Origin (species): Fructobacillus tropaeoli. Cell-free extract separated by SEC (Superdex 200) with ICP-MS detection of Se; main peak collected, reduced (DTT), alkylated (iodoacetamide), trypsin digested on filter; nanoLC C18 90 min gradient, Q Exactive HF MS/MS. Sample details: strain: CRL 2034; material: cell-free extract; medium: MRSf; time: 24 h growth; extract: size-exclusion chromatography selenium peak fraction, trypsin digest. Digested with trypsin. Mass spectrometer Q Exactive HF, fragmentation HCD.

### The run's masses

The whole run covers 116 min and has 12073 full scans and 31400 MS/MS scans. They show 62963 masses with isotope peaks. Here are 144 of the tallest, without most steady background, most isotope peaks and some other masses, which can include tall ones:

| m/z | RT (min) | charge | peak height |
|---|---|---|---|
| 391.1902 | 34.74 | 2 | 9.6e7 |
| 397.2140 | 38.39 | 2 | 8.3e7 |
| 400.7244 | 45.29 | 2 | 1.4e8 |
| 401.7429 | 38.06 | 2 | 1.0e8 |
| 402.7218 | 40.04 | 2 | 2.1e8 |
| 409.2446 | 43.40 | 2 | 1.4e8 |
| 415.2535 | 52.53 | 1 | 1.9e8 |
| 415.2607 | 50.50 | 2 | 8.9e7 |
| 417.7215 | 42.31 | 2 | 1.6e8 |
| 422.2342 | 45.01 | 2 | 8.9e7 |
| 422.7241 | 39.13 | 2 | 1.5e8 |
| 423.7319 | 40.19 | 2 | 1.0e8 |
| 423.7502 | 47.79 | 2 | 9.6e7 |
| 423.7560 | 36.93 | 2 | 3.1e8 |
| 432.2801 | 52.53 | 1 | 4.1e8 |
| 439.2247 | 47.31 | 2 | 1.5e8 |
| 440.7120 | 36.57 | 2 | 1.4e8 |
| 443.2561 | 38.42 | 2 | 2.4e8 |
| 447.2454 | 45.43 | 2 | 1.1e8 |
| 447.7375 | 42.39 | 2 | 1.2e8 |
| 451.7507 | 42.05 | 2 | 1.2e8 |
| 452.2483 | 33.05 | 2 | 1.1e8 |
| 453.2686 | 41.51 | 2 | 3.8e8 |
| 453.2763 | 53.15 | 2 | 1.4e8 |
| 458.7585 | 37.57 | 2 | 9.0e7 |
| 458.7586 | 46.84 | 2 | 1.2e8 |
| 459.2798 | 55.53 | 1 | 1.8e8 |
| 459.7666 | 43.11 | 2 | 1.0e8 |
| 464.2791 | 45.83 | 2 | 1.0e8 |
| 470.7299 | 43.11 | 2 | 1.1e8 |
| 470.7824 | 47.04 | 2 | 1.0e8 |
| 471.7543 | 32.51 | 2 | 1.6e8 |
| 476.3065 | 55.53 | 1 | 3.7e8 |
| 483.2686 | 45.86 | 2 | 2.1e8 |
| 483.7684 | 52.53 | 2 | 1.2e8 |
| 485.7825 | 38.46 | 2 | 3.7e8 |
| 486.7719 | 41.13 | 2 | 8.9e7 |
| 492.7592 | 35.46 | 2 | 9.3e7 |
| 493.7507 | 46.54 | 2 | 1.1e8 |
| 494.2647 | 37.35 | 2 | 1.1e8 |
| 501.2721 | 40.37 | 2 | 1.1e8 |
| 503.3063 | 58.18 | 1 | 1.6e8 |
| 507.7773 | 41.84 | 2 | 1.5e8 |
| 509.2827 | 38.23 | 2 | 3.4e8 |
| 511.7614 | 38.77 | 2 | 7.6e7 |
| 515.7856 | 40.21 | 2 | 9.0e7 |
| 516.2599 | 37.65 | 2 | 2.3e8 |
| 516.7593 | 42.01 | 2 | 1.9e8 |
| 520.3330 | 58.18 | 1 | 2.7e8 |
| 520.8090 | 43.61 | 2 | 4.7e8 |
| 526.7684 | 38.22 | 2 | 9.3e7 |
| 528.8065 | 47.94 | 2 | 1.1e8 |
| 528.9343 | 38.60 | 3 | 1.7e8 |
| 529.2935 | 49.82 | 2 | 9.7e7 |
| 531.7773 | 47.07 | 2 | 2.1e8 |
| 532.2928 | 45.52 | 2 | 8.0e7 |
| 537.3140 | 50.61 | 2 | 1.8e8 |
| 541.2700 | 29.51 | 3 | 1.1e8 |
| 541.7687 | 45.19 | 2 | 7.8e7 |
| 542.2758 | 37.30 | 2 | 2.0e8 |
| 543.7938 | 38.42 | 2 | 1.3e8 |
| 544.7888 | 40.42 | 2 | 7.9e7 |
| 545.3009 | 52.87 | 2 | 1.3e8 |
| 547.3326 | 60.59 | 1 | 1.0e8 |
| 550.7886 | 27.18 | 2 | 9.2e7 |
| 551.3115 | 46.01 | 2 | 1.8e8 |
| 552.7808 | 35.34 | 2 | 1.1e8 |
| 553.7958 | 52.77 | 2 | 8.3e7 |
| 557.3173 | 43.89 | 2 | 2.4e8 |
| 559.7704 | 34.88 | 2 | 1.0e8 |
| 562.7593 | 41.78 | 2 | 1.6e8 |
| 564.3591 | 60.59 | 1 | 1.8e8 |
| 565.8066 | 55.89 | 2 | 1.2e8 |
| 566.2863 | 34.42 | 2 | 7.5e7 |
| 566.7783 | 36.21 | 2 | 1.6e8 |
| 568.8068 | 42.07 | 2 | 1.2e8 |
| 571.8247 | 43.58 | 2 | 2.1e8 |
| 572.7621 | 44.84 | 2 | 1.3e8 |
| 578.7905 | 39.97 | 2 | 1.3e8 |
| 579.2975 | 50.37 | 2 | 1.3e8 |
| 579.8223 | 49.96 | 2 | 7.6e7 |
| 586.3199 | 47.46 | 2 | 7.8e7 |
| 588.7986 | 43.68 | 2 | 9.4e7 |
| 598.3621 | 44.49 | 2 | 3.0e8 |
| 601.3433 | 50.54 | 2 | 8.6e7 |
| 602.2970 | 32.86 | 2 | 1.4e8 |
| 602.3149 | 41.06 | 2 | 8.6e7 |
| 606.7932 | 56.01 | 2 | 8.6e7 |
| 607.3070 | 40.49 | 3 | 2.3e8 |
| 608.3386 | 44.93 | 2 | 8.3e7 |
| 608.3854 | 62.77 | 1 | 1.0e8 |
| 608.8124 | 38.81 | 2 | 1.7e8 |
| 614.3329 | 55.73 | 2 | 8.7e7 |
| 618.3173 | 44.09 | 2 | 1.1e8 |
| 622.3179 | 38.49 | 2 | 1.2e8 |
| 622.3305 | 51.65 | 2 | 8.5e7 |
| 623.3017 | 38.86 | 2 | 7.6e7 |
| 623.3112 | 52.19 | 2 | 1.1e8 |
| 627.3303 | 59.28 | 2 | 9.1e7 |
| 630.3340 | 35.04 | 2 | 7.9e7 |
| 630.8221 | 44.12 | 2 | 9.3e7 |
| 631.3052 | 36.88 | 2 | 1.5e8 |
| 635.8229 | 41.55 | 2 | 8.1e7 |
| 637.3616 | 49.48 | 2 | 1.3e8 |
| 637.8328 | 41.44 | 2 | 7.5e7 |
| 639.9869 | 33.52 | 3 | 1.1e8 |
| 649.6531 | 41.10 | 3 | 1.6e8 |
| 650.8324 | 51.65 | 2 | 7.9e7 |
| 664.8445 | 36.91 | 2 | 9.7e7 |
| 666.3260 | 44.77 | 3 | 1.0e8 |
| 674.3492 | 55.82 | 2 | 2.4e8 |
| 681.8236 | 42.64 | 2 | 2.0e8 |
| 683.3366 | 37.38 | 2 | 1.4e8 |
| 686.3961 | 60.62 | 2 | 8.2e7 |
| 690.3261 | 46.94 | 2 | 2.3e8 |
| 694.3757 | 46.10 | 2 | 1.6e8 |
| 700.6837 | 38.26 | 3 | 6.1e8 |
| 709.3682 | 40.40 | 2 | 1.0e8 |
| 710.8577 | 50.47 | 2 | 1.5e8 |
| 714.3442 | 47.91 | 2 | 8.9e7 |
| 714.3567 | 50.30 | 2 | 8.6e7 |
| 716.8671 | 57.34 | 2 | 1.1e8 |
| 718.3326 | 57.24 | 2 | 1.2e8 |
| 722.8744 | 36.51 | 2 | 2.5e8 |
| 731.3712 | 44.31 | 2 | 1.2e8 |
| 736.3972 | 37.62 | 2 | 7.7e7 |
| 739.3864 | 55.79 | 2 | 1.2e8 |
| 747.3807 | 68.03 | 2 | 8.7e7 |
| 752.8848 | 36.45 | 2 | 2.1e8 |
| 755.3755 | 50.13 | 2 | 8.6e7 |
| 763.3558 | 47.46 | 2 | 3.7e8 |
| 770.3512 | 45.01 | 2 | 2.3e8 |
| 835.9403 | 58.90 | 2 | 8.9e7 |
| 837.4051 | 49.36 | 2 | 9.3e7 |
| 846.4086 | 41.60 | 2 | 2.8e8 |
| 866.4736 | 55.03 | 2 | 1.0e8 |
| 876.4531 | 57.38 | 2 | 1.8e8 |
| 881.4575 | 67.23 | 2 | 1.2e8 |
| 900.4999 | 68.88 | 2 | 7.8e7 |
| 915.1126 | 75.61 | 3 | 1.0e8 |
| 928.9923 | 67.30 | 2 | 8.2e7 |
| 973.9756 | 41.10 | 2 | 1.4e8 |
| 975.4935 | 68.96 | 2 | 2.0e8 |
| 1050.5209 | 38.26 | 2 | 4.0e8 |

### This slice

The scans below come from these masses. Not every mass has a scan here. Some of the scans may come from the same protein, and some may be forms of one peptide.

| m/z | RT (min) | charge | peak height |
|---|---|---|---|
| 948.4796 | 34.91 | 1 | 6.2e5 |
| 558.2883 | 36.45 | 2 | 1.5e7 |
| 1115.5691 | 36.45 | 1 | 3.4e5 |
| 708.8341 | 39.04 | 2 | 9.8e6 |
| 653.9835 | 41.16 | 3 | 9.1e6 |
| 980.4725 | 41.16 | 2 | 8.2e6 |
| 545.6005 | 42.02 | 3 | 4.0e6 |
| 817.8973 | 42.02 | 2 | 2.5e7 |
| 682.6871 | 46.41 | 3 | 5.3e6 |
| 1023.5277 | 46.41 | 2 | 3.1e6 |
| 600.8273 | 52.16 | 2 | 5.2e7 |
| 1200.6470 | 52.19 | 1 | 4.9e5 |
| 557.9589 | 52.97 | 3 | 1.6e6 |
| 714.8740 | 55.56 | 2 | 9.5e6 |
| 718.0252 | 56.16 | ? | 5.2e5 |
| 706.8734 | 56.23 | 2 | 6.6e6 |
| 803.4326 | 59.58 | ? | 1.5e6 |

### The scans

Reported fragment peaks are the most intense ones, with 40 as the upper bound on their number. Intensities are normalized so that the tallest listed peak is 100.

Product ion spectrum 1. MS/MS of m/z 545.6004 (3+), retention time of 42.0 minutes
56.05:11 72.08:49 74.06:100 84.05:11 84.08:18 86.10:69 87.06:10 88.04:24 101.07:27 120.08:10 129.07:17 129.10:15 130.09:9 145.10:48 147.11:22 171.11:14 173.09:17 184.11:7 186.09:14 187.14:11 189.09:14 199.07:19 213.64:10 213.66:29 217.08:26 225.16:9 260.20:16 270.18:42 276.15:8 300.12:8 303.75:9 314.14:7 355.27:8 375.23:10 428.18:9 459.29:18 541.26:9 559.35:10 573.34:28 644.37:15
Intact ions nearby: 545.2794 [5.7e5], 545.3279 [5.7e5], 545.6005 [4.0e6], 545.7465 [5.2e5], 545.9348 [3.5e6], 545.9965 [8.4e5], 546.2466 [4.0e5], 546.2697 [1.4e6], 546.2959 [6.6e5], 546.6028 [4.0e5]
Top hit: AGTDTLDTDTANAQLK
Match probability: 0.90
Protein: Exopolysaccharide export protein/domain GumC/Wzc1 (GumC) (R53137_KAKDMLNK_00104, A0ABN9YNG7)
Interpreted peaks: 74.06 (y1 2+) | 86.10 (immonium L/I) | 145.10 (int TA-CO) | 573.34 (y5) | 101.07 (a2) | 217.08 (int TD) | 88.04 (immonium D) | 147.11 (y1) | 199.07 (int TD-H2O) | 459.29 (y4) | 84.08 (immonium K-NH3) | 173.09 (int TA) | 129.07 (b2) | 260.20 (y2) | 644.37 (y6) | 129.10 (y1-H2O) | 189.09 (int TD-CO) | 186.09 (int AN) | 84.05 (immonium Q-NH3) | 87.06 (immonium N) | 130.09 (y1-NH3) | 541.26 (b6-H2O) | 428.18 (b5-H2O) | 314.14 (int NAQ)

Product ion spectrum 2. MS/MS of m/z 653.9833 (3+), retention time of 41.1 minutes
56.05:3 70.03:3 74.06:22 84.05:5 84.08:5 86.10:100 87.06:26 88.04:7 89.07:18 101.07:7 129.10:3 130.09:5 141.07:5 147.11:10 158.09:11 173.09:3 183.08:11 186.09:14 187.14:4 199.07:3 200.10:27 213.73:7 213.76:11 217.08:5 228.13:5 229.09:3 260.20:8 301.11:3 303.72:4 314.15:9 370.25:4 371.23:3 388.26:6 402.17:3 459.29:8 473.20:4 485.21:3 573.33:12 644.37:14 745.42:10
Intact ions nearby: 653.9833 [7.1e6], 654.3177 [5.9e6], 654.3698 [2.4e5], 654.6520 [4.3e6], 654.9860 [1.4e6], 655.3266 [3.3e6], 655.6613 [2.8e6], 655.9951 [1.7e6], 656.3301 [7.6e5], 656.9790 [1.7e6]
Top hit: AQNNGTDTLNADTANAQLK
Match probability: 0.99
Protein: Exopolysaccharide export protein/domain GumC/Wzc1 (GumC) (R53137_KAKDMLNK_00104, A0ABN9YNG7)
Interpreted peaks: 86.10 (immonium L/I) | 200.10 (b2) | 87.06 (immonium N) | 74.06 (y1 2+) | 186.09 (int NA) | 644.37 (y6) | 573.33 (y5) | 158.09 (int NA-CO) | 183.08 (b2-NH3) | 147.11 (y1) | 745.42 (y7) | 314.15 (b3) | 459.29 (y4) | 260.20 (y2) | 88.04 (immonium D) | 101.07 (immonium Q) | 388.26 (y3) | 217.08 (int TD) | 130.09 (y1-NH3) | 228.13 (int LN) | 84.08 (immonium K-NH3) | 84.05 (immonium Q-NH3) | 370.25 (y3-H2O) | 199.07 (int TD-H2O) | 485.21 (b5) | 129.10 (y1-H2O) | 301.11 (int NAD) | 371.23 (y3-NH3) | 173.09 (int TA) | 229.09 (int NN)

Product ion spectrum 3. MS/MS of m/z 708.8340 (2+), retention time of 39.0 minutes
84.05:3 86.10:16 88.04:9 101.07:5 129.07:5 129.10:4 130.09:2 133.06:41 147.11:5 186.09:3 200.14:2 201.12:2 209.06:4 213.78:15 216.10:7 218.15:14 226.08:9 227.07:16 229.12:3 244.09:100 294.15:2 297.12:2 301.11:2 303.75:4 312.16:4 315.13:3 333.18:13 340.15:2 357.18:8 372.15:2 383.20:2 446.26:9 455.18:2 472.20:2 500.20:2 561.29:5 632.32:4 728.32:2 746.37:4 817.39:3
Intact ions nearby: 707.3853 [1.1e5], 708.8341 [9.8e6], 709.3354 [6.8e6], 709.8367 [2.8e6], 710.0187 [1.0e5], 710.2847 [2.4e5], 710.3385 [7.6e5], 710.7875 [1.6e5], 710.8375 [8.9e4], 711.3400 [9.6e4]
Top hit: DQIDQANADIDAK
Match probability: 0.99
Protein: Exopolysaccharide export protein/domain GumC/Wzc1 (GumC) (R53137_KAKDMLNK_00104, A0ABN9YNG7)
Interpreted peaks: 244.09 (b2) | 86.10 (immonium L/I) | 227.07 (b2-NH3) | 218.15 (y2) | 333.18 (y3) | 446.26 (y4) | 88.04 (a1) | 226.08 (b2-H2O) | 357.18 (b3) | 216.10 (a2) | 147.11 (y1) | 101.07 (immonium Q) | 561.29 (y5) | 746.37 (y7) | 129.10 (y1-H2O) | 632.32 (y6) | 84.05 (immonium Q-NH3) | 315.13 (int DQA) | 229.12 (int ID) | 186.09 (int AN) | 340.15 (b3-NH3) | 455.18 (b4-NH3) | 301.11 (int NAD) | 472.20 (b4) | 130.09 (y1-NH3) | 372.15 (int ANAD) | 200.14 (y2-H2O) | 201.12 (y2-NH3)

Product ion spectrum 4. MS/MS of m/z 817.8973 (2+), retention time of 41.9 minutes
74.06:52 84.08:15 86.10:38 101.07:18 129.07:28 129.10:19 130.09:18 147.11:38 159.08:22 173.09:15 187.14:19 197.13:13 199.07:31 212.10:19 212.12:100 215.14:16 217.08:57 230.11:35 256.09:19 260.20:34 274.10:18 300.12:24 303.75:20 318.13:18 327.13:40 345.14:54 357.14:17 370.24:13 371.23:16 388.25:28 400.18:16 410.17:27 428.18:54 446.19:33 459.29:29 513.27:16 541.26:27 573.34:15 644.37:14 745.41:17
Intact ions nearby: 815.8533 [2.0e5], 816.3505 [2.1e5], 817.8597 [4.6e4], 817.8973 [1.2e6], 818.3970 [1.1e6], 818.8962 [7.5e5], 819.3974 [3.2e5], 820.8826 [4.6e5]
Same neutral mass as scan 1, in a different charge state and at about the same time. The peaks in common include scan 1's b2, y1, y2, y4, y5 and y6.
Top hit: AGTDTLDTDTANAQLK
Match probability: 0.99
Protein: Exopolysaccharide export protein/domain GumC/Wzc1 (GumC) (R53137_KAKDMLNK_00104, A0ABN9YNG7)
Interpreted peaks: 217.08 (int TD) | 428.18 (b5-H2O) | 345.14 (b4) | 74.06 (immonium T) | 327.13 (b4-H2O) | 147.11 (y1) | 86.10 (immonium L/I) | 230.11 (b3) | 260.20 (y2) | 446.19 (b5) | 199.07 (int TD-H2O) | 459.29 (y4) | 388.25 (y3) | 129.07 (b2) | 541.26 (b6-H2O) | 300.12 (int TDT-H2O) | 159.08 (int GT) | 256.09 (int GTD-H2O) | 187.14 (int TL-CO) | 129.10 (y1-H2O) | 130.09 (y1-NH3) | 318.13 (int TDT) | 101.07 (a2) | 274.10 (int GTD) | 371.23 (y3-NH3) | 215.14 (int TL) | 84.08 (immonium K-NH3) | 573.34 (y5) | 173.09 (int TA) | 644.37 (y6) | 197.13 (int TL-H2O) | 370.24 (y3-H2O)

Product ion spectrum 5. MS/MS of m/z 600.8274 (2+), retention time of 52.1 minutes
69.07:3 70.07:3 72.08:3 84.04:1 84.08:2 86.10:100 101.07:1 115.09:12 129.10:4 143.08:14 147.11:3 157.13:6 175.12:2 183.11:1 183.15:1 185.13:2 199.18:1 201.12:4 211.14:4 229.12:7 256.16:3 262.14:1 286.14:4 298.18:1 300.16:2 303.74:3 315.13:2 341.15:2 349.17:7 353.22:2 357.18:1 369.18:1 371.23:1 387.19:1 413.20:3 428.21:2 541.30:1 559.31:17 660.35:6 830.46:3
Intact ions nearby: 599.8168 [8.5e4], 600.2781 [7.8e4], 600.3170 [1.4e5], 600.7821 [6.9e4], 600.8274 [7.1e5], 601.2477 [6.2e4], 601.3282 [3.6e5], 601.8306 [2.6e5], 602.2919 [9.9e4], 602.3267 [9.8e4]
Top hit: AAIDGLTPLSDK
Match probability: 0.99
Protein: Exopolysaccharide export protein/domain GumC/Wzc1 (GumC) (R53137_KAKDMLNK_00104, A0ABN9YNG7)
Interpreted peaks: 86.10 (immonium L/I) | 559.31 (y5) | 143.08 (b2) | 115.09 (a2) | 349.17 (y3) | 229.12 (int ID) | 157.13 (int AI-CO) | 660.35 (y6) | 211.14 (int PL) | 201.12 (int LS) | 129.10 (y1-H2O) | 286.14 (int IDG) | 256.16 (b3) | 413.20 (int PLSD) | 147.11 (y1) | 70.07 (immonium P) | 830.46 (y8) | 185.13 (int AI) | 84.08 (immonium K-NH3) | 428.21 (b5) | 300.16 (int AID) | 357.18 (int AIDG) | 262.14 (y2) | 183.15 (int PL-CO) | 387.19 (int DGLT) | 183.11 (int LS-H2O) | 541.30 (b6) | 298.18 (int PLS)

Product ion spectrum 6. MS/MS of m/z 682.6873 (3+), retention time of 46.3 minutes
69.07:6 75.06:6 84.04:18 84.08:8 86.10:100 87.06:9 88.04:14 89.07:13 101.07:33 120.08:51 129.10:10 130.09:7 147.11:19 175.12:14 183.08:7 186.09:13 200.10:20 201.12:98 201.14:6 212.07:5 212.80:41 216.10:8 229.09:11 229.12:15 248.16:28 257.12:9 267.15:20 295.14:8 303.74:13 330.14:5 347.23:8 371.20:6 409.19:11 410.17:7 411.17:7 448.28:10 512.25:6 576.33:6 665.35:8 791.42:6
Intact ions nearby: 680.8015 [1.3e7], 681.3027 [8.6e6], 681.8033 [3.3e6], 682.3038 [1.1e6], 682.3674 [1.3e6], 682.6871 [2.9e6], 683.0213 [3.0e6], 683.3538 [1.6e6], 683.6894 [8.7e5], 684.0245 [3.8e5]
Top hit: DINNTSLIAQGQSQQTVTK
Match probability: 0.90
Protein: Exopolysaccharide export protein/domain GumC/Wzc1 (GumC) (R53137_KAKDMLNK_00104, A0ABN9YNG7)
Interpreted peaks: 86.10 (immonium L/I) | 201.12 (a2) | 101.07 (immonium Q) | 248.16 (y2) | 200.10 (int AQ) | 147.11 (y1) | 84.04 (immonium Q-NH3) | 229.12 (b2) | 88.04 (a1) | 186.09 (int QG) | 229.09 (int NN) | 448.28 (y4) | 129.10 (y1-H2O) | 257.12 (int QQ) | 87.06 (immonium N) | 347.23 (y3) | 216.10 (int NT) | 84.08 (immonium K-NH3) | 130.09 (y1-NH3) | 791.42 (y7) | 576.33 (y5) | 330.14 (int NNT)

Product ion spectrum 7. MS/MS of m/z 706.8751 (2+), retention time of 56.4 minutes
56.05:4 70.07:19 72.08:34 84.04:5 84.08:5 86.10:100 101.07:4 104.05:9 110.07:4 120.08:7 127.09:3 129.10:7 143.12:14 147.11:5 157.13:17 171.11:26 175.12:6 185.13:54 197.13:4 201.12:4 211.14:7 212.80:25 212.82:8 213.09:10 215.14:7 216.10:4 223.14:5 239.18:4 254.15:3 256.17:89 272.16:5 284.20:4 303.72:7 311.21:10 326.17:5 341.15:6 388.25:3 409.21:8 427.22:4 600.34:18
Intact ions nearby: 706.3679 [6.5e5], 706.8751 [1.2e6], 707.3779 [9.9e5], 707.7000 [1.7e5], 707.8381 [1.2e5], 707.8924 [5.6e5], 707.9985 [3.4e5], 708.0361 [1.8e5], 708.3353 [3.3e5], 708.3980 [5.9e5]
Top hit: IAAMPDLTPDQIK
Match probability: 0.90
Protein: Exopolysaccharide export protein/domain GumC/Wzc1 (GumC) (R53137_KAKDMLNK_00104, A0ABN9YNG7)
Interpreted peaks: 86.10 (immonium L/I) | 256.17 (b3) | 185.13 (b2) | 70.07 (immonium P) | 600.34 (y5) | 157.13 (a2) | 213.09 (int PD) | 104.05 (immonium M) | 215.14 (int LT) | 129.10 (y1-H2O) | 341.15 (int PDQ) | 147.11 (y1) | 84.08 (immonium K-NH3) | 326.17 (int PDL) | 84.04 (immonium Q-NH3) | 101.07 (immonium Q) | 427.22 (int PDLT) | 197.13 (int LT-H2O) | 388.25 (y3)

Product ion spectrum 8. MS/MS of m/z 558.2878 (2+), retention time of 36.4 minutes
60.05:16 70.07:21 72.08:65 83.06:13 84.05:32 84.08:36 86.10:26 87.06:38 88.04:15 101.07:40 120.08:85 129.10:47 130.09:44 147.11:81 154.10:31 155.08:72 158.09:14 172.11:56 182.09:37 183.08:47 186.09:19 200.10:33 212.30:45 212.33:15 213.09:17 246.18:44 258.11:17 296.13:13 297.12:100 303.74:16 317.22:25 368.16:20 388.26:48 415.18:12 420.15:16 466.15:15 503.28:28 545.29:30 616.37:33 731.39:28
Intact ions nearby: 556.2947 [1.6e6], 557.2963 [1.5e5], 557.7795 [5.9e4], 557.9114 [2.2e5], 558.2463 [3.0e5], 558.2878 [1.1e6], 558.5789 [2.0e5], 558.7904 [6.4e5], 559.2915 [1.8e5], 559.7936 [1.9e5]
Top hit: QANADIDAAVK
Match probability: 0.99
Protein: Exopolysaccharide export protein/domain GumC/Wzc1 (GumC) (R53137_KAKDMLNK_00104, A0ABN9YNG7)
Interpreted peaks: 297.12 (b3-NH3) | 147.11 (y1) | 72.08 (immonium V) | 172.11 (a2) | 388.26 (y4) | 183.08 (b2-NH3) | 129.10 (y1-H2O) | 130.09 (y1-NH3) | 246.18 (y2) | 101.07 (a1) | 87.06 (immonium N) | 182.09 (b2-H2O) | 84.08 (immonium K-NH3) | 616.37 (y6) | 200.10 (b2) | 84.05 (immonium Q-NH3) | 731.39 (y7) | 503.28 (y5) | 86.10 (immonium L/I) | 317.22 (y3) | 368.16 (b4-NH3) | 186.09 (int AN) | 258.11 (int DAA) | 88.04 (immonium D) | 158.09 (int AN-CO) | 296.13 (b3-H2O) | 415.18 (int ADID)

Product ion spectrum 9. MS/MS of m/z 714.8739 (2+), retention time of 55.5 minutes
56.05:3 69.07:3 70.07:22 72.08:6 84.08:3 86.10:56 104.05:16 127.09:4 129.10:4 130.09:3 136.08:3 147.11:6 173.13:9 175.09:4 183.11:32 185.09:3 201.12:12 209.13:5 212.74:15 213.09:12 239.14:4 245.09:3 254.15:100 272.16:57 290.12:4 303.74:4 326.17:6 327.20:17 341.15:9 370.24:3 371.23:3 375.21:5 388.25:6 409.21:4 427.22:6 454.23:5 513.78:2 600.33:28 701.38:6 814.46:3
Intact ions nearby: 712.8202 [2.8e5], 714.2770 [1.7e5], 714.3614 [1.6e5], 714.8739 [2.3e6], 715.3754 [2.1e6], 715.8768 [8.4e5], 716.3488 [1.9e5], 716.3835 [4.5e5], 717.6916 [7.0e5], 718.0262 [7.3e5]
Top hit: ISAMPDLTPDQIK
Match probability: 0.99
Protein: Exopolysaccharide export protein/domain GumC/Wzc1 (GumC) (R53137_KAKDMLNK_00104, A0ABN9YNG7)
Interpreted peaks: 254.15 (b3-H2O) | 272.16 (b3) | 86.10 (immonium L/I) | 183.11 (b2-H2O) | 600.33 (y5) | 70.07 (immonium P) | 104.05 (immonium M) | 213.09 (int PD) | 201.12 (b2) | 341.15 (int PDQ) | 173.13 (a2) | 147.11 (y1) | 427.22 (int PDLT) | 326.17 (int PDL) | 701.38 (y6) | 388.25 (y3) | 454.23 (int PDQI) | 129.10 (y1-H2O) | 290.12 (int SAM) | 130.09 (y1-NH3) | 371.23 (y3-NH3) | 84.08 (immonium K-NH3) | 814.46 (y7) | 185.09 (int PD-CO) | 370.24 (y3-H2O) | 513.78 (y9 2+)

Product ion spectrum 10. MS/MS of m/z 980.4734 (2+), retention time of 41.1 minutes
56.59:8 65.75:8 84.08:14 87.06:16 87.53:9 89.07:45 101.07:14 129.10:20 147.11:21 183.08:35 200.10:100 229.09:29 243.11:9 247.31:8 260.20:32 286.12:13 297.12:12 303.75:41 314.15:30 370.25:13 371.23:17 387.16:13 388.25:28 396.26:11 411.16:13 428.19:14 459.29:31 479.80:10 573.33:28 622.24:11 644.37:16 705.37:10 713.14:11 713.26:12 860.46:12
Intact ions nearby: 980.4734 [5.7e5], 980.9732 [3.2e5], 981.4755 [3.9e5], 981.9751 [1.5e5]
Same neutral mass as scan 2, at another charge and at about the same time. Recurring here: scan 2's b2, b3, y1, y2, y3, y4, y5 and y6.
Top hit: AQNNGTDTLNADTANAQLK
Match probability: 0.99
Protein: Exopolysaccharide export protein/domain GumC/Wzc1 (GumC) (R53137_KAKDMLNK_00104, A0ABN9YNG7)
Interpreted peaks: 200.10 (b2) | 183.08 (b2-NH3) | 260.20 (y2) | 459.29 (y4) | 314.15 (b3) | 229.09 (int NN) | 573.33 (y5) | 388.25 (y3) | 147.11 (y1) | 129.10 (y1-H2O) | 371.23 (y3-NH3) | 87.06 (immonium N) | 644.37 (y6) | 428.19 (b4) | 84.08 (immonium K-NH3) | 101.07 (immonium Q) | 286.12 (int NNG) | 370.25 (y3-H2O) | 411.16 (b4-NH3) | 387.16 (int NNGT) | 297.12 (b3-NH3) | 243.11 (int QN)

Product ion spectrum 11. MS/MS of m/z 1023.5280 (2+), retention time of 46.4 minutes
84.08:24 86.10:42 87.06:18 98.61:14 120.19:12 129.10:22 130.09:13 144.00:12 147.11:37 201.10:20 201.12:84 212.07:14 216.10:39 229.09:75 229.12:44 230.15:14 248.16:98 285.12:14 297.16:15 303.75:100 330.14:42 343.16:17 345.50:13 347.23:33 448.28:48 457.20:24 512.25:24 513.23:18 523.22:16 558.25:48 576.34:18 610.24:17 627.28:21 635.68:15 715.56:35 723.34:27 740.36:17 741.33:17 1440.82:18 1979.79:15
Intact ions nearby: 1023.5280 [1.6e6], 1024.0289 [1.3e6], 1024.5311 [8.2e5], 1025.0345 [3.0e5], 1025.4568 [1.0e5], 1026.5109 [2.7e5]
Same neutral mass as scan 6, at another charge and at about the same time. Shared peaks include scan 6's b2, y1, y2, y3, y4 and y5.
Top hit: DINNTSLIAQGQSQQTVTK
Match probability: 0.99
Protein: Exopolysaccharide export protein/domain GumC/Wzc1 (GumC) (R53137_KAKDMLNK_00104, A0ABN9YNG7)
Interpreted peaks: 248.16 (y2) | 201.12 (a2) | 229.09 (int NN) | 558.25 (b5) | 448.28 (y4) | 229.12 (b2) | 86.10 (immonium L/I) | 330.14 (int NNT) | 216.10 (int NT) | 147.11 (y1) | 347.23 (y3) | 457.20 (b4) | 84.08 (immonium K-NH3) | 129.10 (y1-H2O) | 627.28 (b6-H2O) | 576.34 (y5) | 87.06 (immonium N) | 343.16 (b3) | 741.33 (b7-NH3) | 740.36 (b7-H2O) | 230.15 (y2-H2O) | 130.09 (y1-NH3)

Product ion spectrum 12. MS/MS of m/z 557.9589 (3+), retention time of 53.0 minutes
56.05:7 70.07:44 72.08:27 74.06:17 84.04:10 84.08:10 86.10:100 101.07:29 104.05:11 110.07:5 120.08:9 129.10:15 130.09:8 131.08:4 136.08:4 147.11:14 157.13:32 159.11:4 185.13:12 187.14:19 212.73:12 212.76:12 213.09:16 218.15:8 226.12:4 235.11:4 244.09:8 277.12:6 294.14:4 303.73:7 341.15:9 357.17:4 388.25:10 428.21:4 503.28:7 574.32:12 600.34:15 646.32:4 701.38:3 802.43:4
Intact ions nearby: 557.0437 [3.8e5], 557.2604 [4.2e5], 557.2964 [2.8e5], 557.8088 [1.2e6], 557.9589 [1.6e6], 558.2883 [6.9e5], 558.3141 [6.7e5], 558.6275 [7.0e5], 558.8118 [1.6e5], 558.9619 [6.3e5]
Against scan 9, the neutral mass is about 243.12 Da heavier. Shared peaks include scan 9's y1, y3, y5 and y6.
Top hit: DKISAMPDLTPDQIK
Match probability: 0.60
Competing matches: DKIAAM[+15.9949]PDLTPDQIK - 0.20; DAIAKM[+15.9949]PDLTPDQIK - 0.10
Another sequence also explains some of the peaks.
Protein: Exopolysaccharide export protein/domain GumC/Wzc1 (GumC) (R53137_KAKDMLNK_00104, A0ABN9YNG7), if the peptide is right
Interpreted peaks (best match): 86.10 (immonium L/I) | 70.07 (immonium P) | 101.07 (immonium Q) | 74.06 (y1 2+) | 213.09 (int PD) | 129.10 (y1-H2O) | 600.34 (y5) | 147.11 (y1) | 104.05 (immonium M) | 84.04 (immonium Q-NH3) | 388.25 (y3) | 84.08 (immonium K-NH3) | 341.15 (int PDQ) | 244.09 (int DQ) | 130.09 (y1-NH3) | 503.28 (y4) | 226.12 (b2-H2O) | 357.17 (int DQI) | 646.32 (b6) | 701.38 (y6)

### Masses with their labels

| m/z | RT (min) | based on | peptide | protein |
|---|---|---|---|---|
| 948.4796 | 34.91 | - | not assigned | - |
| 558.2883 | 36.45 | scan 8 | QANADIDAAVK | Exopolysaccharide export protein/domain GumC/Wzc1 (GumC) (A0ABN9YNG7) |
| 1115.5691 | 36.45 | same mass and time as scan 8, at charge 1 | QANADIDAAVK | Exopolysaccharide export protein/domain GumC/Wzc1 (GumC) (A0ABN9YNG7) |
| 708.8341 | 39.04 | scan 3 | DQIDQANADIDAK | Exopolysaccharide export protein/domain GumC/Wzc1 (GumC) (A0ABN9YNG7) |
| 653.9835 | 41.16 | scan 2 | AQNNGTDTLNADTANAQLK | Exopolysaccharide export protein/domain GumC/Wzc1 (GumC) (A0ABN9YNG7) |
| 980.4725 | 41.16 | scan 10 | AQNNGTDTLNADTANAQLK | Exopolysaccharide export protein/domain GumC/Wzc1 (GumC) (A0ABN9YNG7) |
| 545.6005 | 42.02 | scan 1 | AGTDTLDTDTANAQLK | Exopolysaccharide export protein/domain GumC/Wzc1 (GumC) (A0ABN9YNG7) |
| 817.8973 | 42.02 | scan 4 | AGTDTLDTDTANAQLK | Exopolysaccharide export protein/domain GumC/Wzc1 (GumC) (A0ABN9YNG7) |
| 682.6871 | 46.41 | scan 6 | DINNTSLIAQGQSQQTVTK | Exopolysaccharide export protein/domain GumC/Wzc1 (GumC) (A0ABN9YNG7) |
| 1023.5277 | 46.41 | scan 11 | DINNTSLIAQGQSQQTVTK | Exopolysaccharide export protein/domain GumC/Wzc1 (GumC) (A0ABN9YNG7) |
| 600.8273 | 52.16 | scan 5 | AAIDGLTPLSDK | Exopolysaccharide export protein/domain GumC/Wzc1 (GumC) (A0ABN9YNG7) |
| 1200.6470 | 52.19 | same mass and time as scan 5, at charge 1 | AAIDGLTPLSDK | Exopolysaccharide export protein/domain GumC/Wzc1 (GumC) (A0ABN9YNG7) |
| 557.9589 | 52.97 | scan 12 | DKISAMPDLTPDQIK (uncertain) | Exopolysaccharide export protein/domain GumC/Wzc1 (GumC) (A0ABN9YNG7), if the peptide is right |
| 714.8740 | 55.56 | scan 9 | ISAMPDLTPDQIK | Exopolysaccharide export protein/domain GumC/Wzc1 (GumC) (A0ABN9YNG7) |
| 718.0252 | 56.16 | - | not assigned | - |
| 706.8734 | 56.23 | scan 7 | IAAMPDLTPDQIK | Exopolysaccharide export protein/domain GumC/Wzc1 (GumC) (A0ABN9YNG7) |
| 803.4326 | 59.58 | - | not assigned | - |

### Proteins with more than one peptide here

- Scans 1, 2, 3, 4, 5, 6, 7, 8, 9, 10 and 11: 8 peptides of Exopolysaccharide export protein/domain GumC/Wzc1 (GumC) (R53137_KAKDMLNK_00104, A0ABN9YNG7). These scans cover residues 3849-3867, 3897-3909, 3936-3954, 4052-4064, 4229-4239, 4300-4311, 4344-4359 and 4380-4392 of its 5165 residues. Scan 12 may belong here too.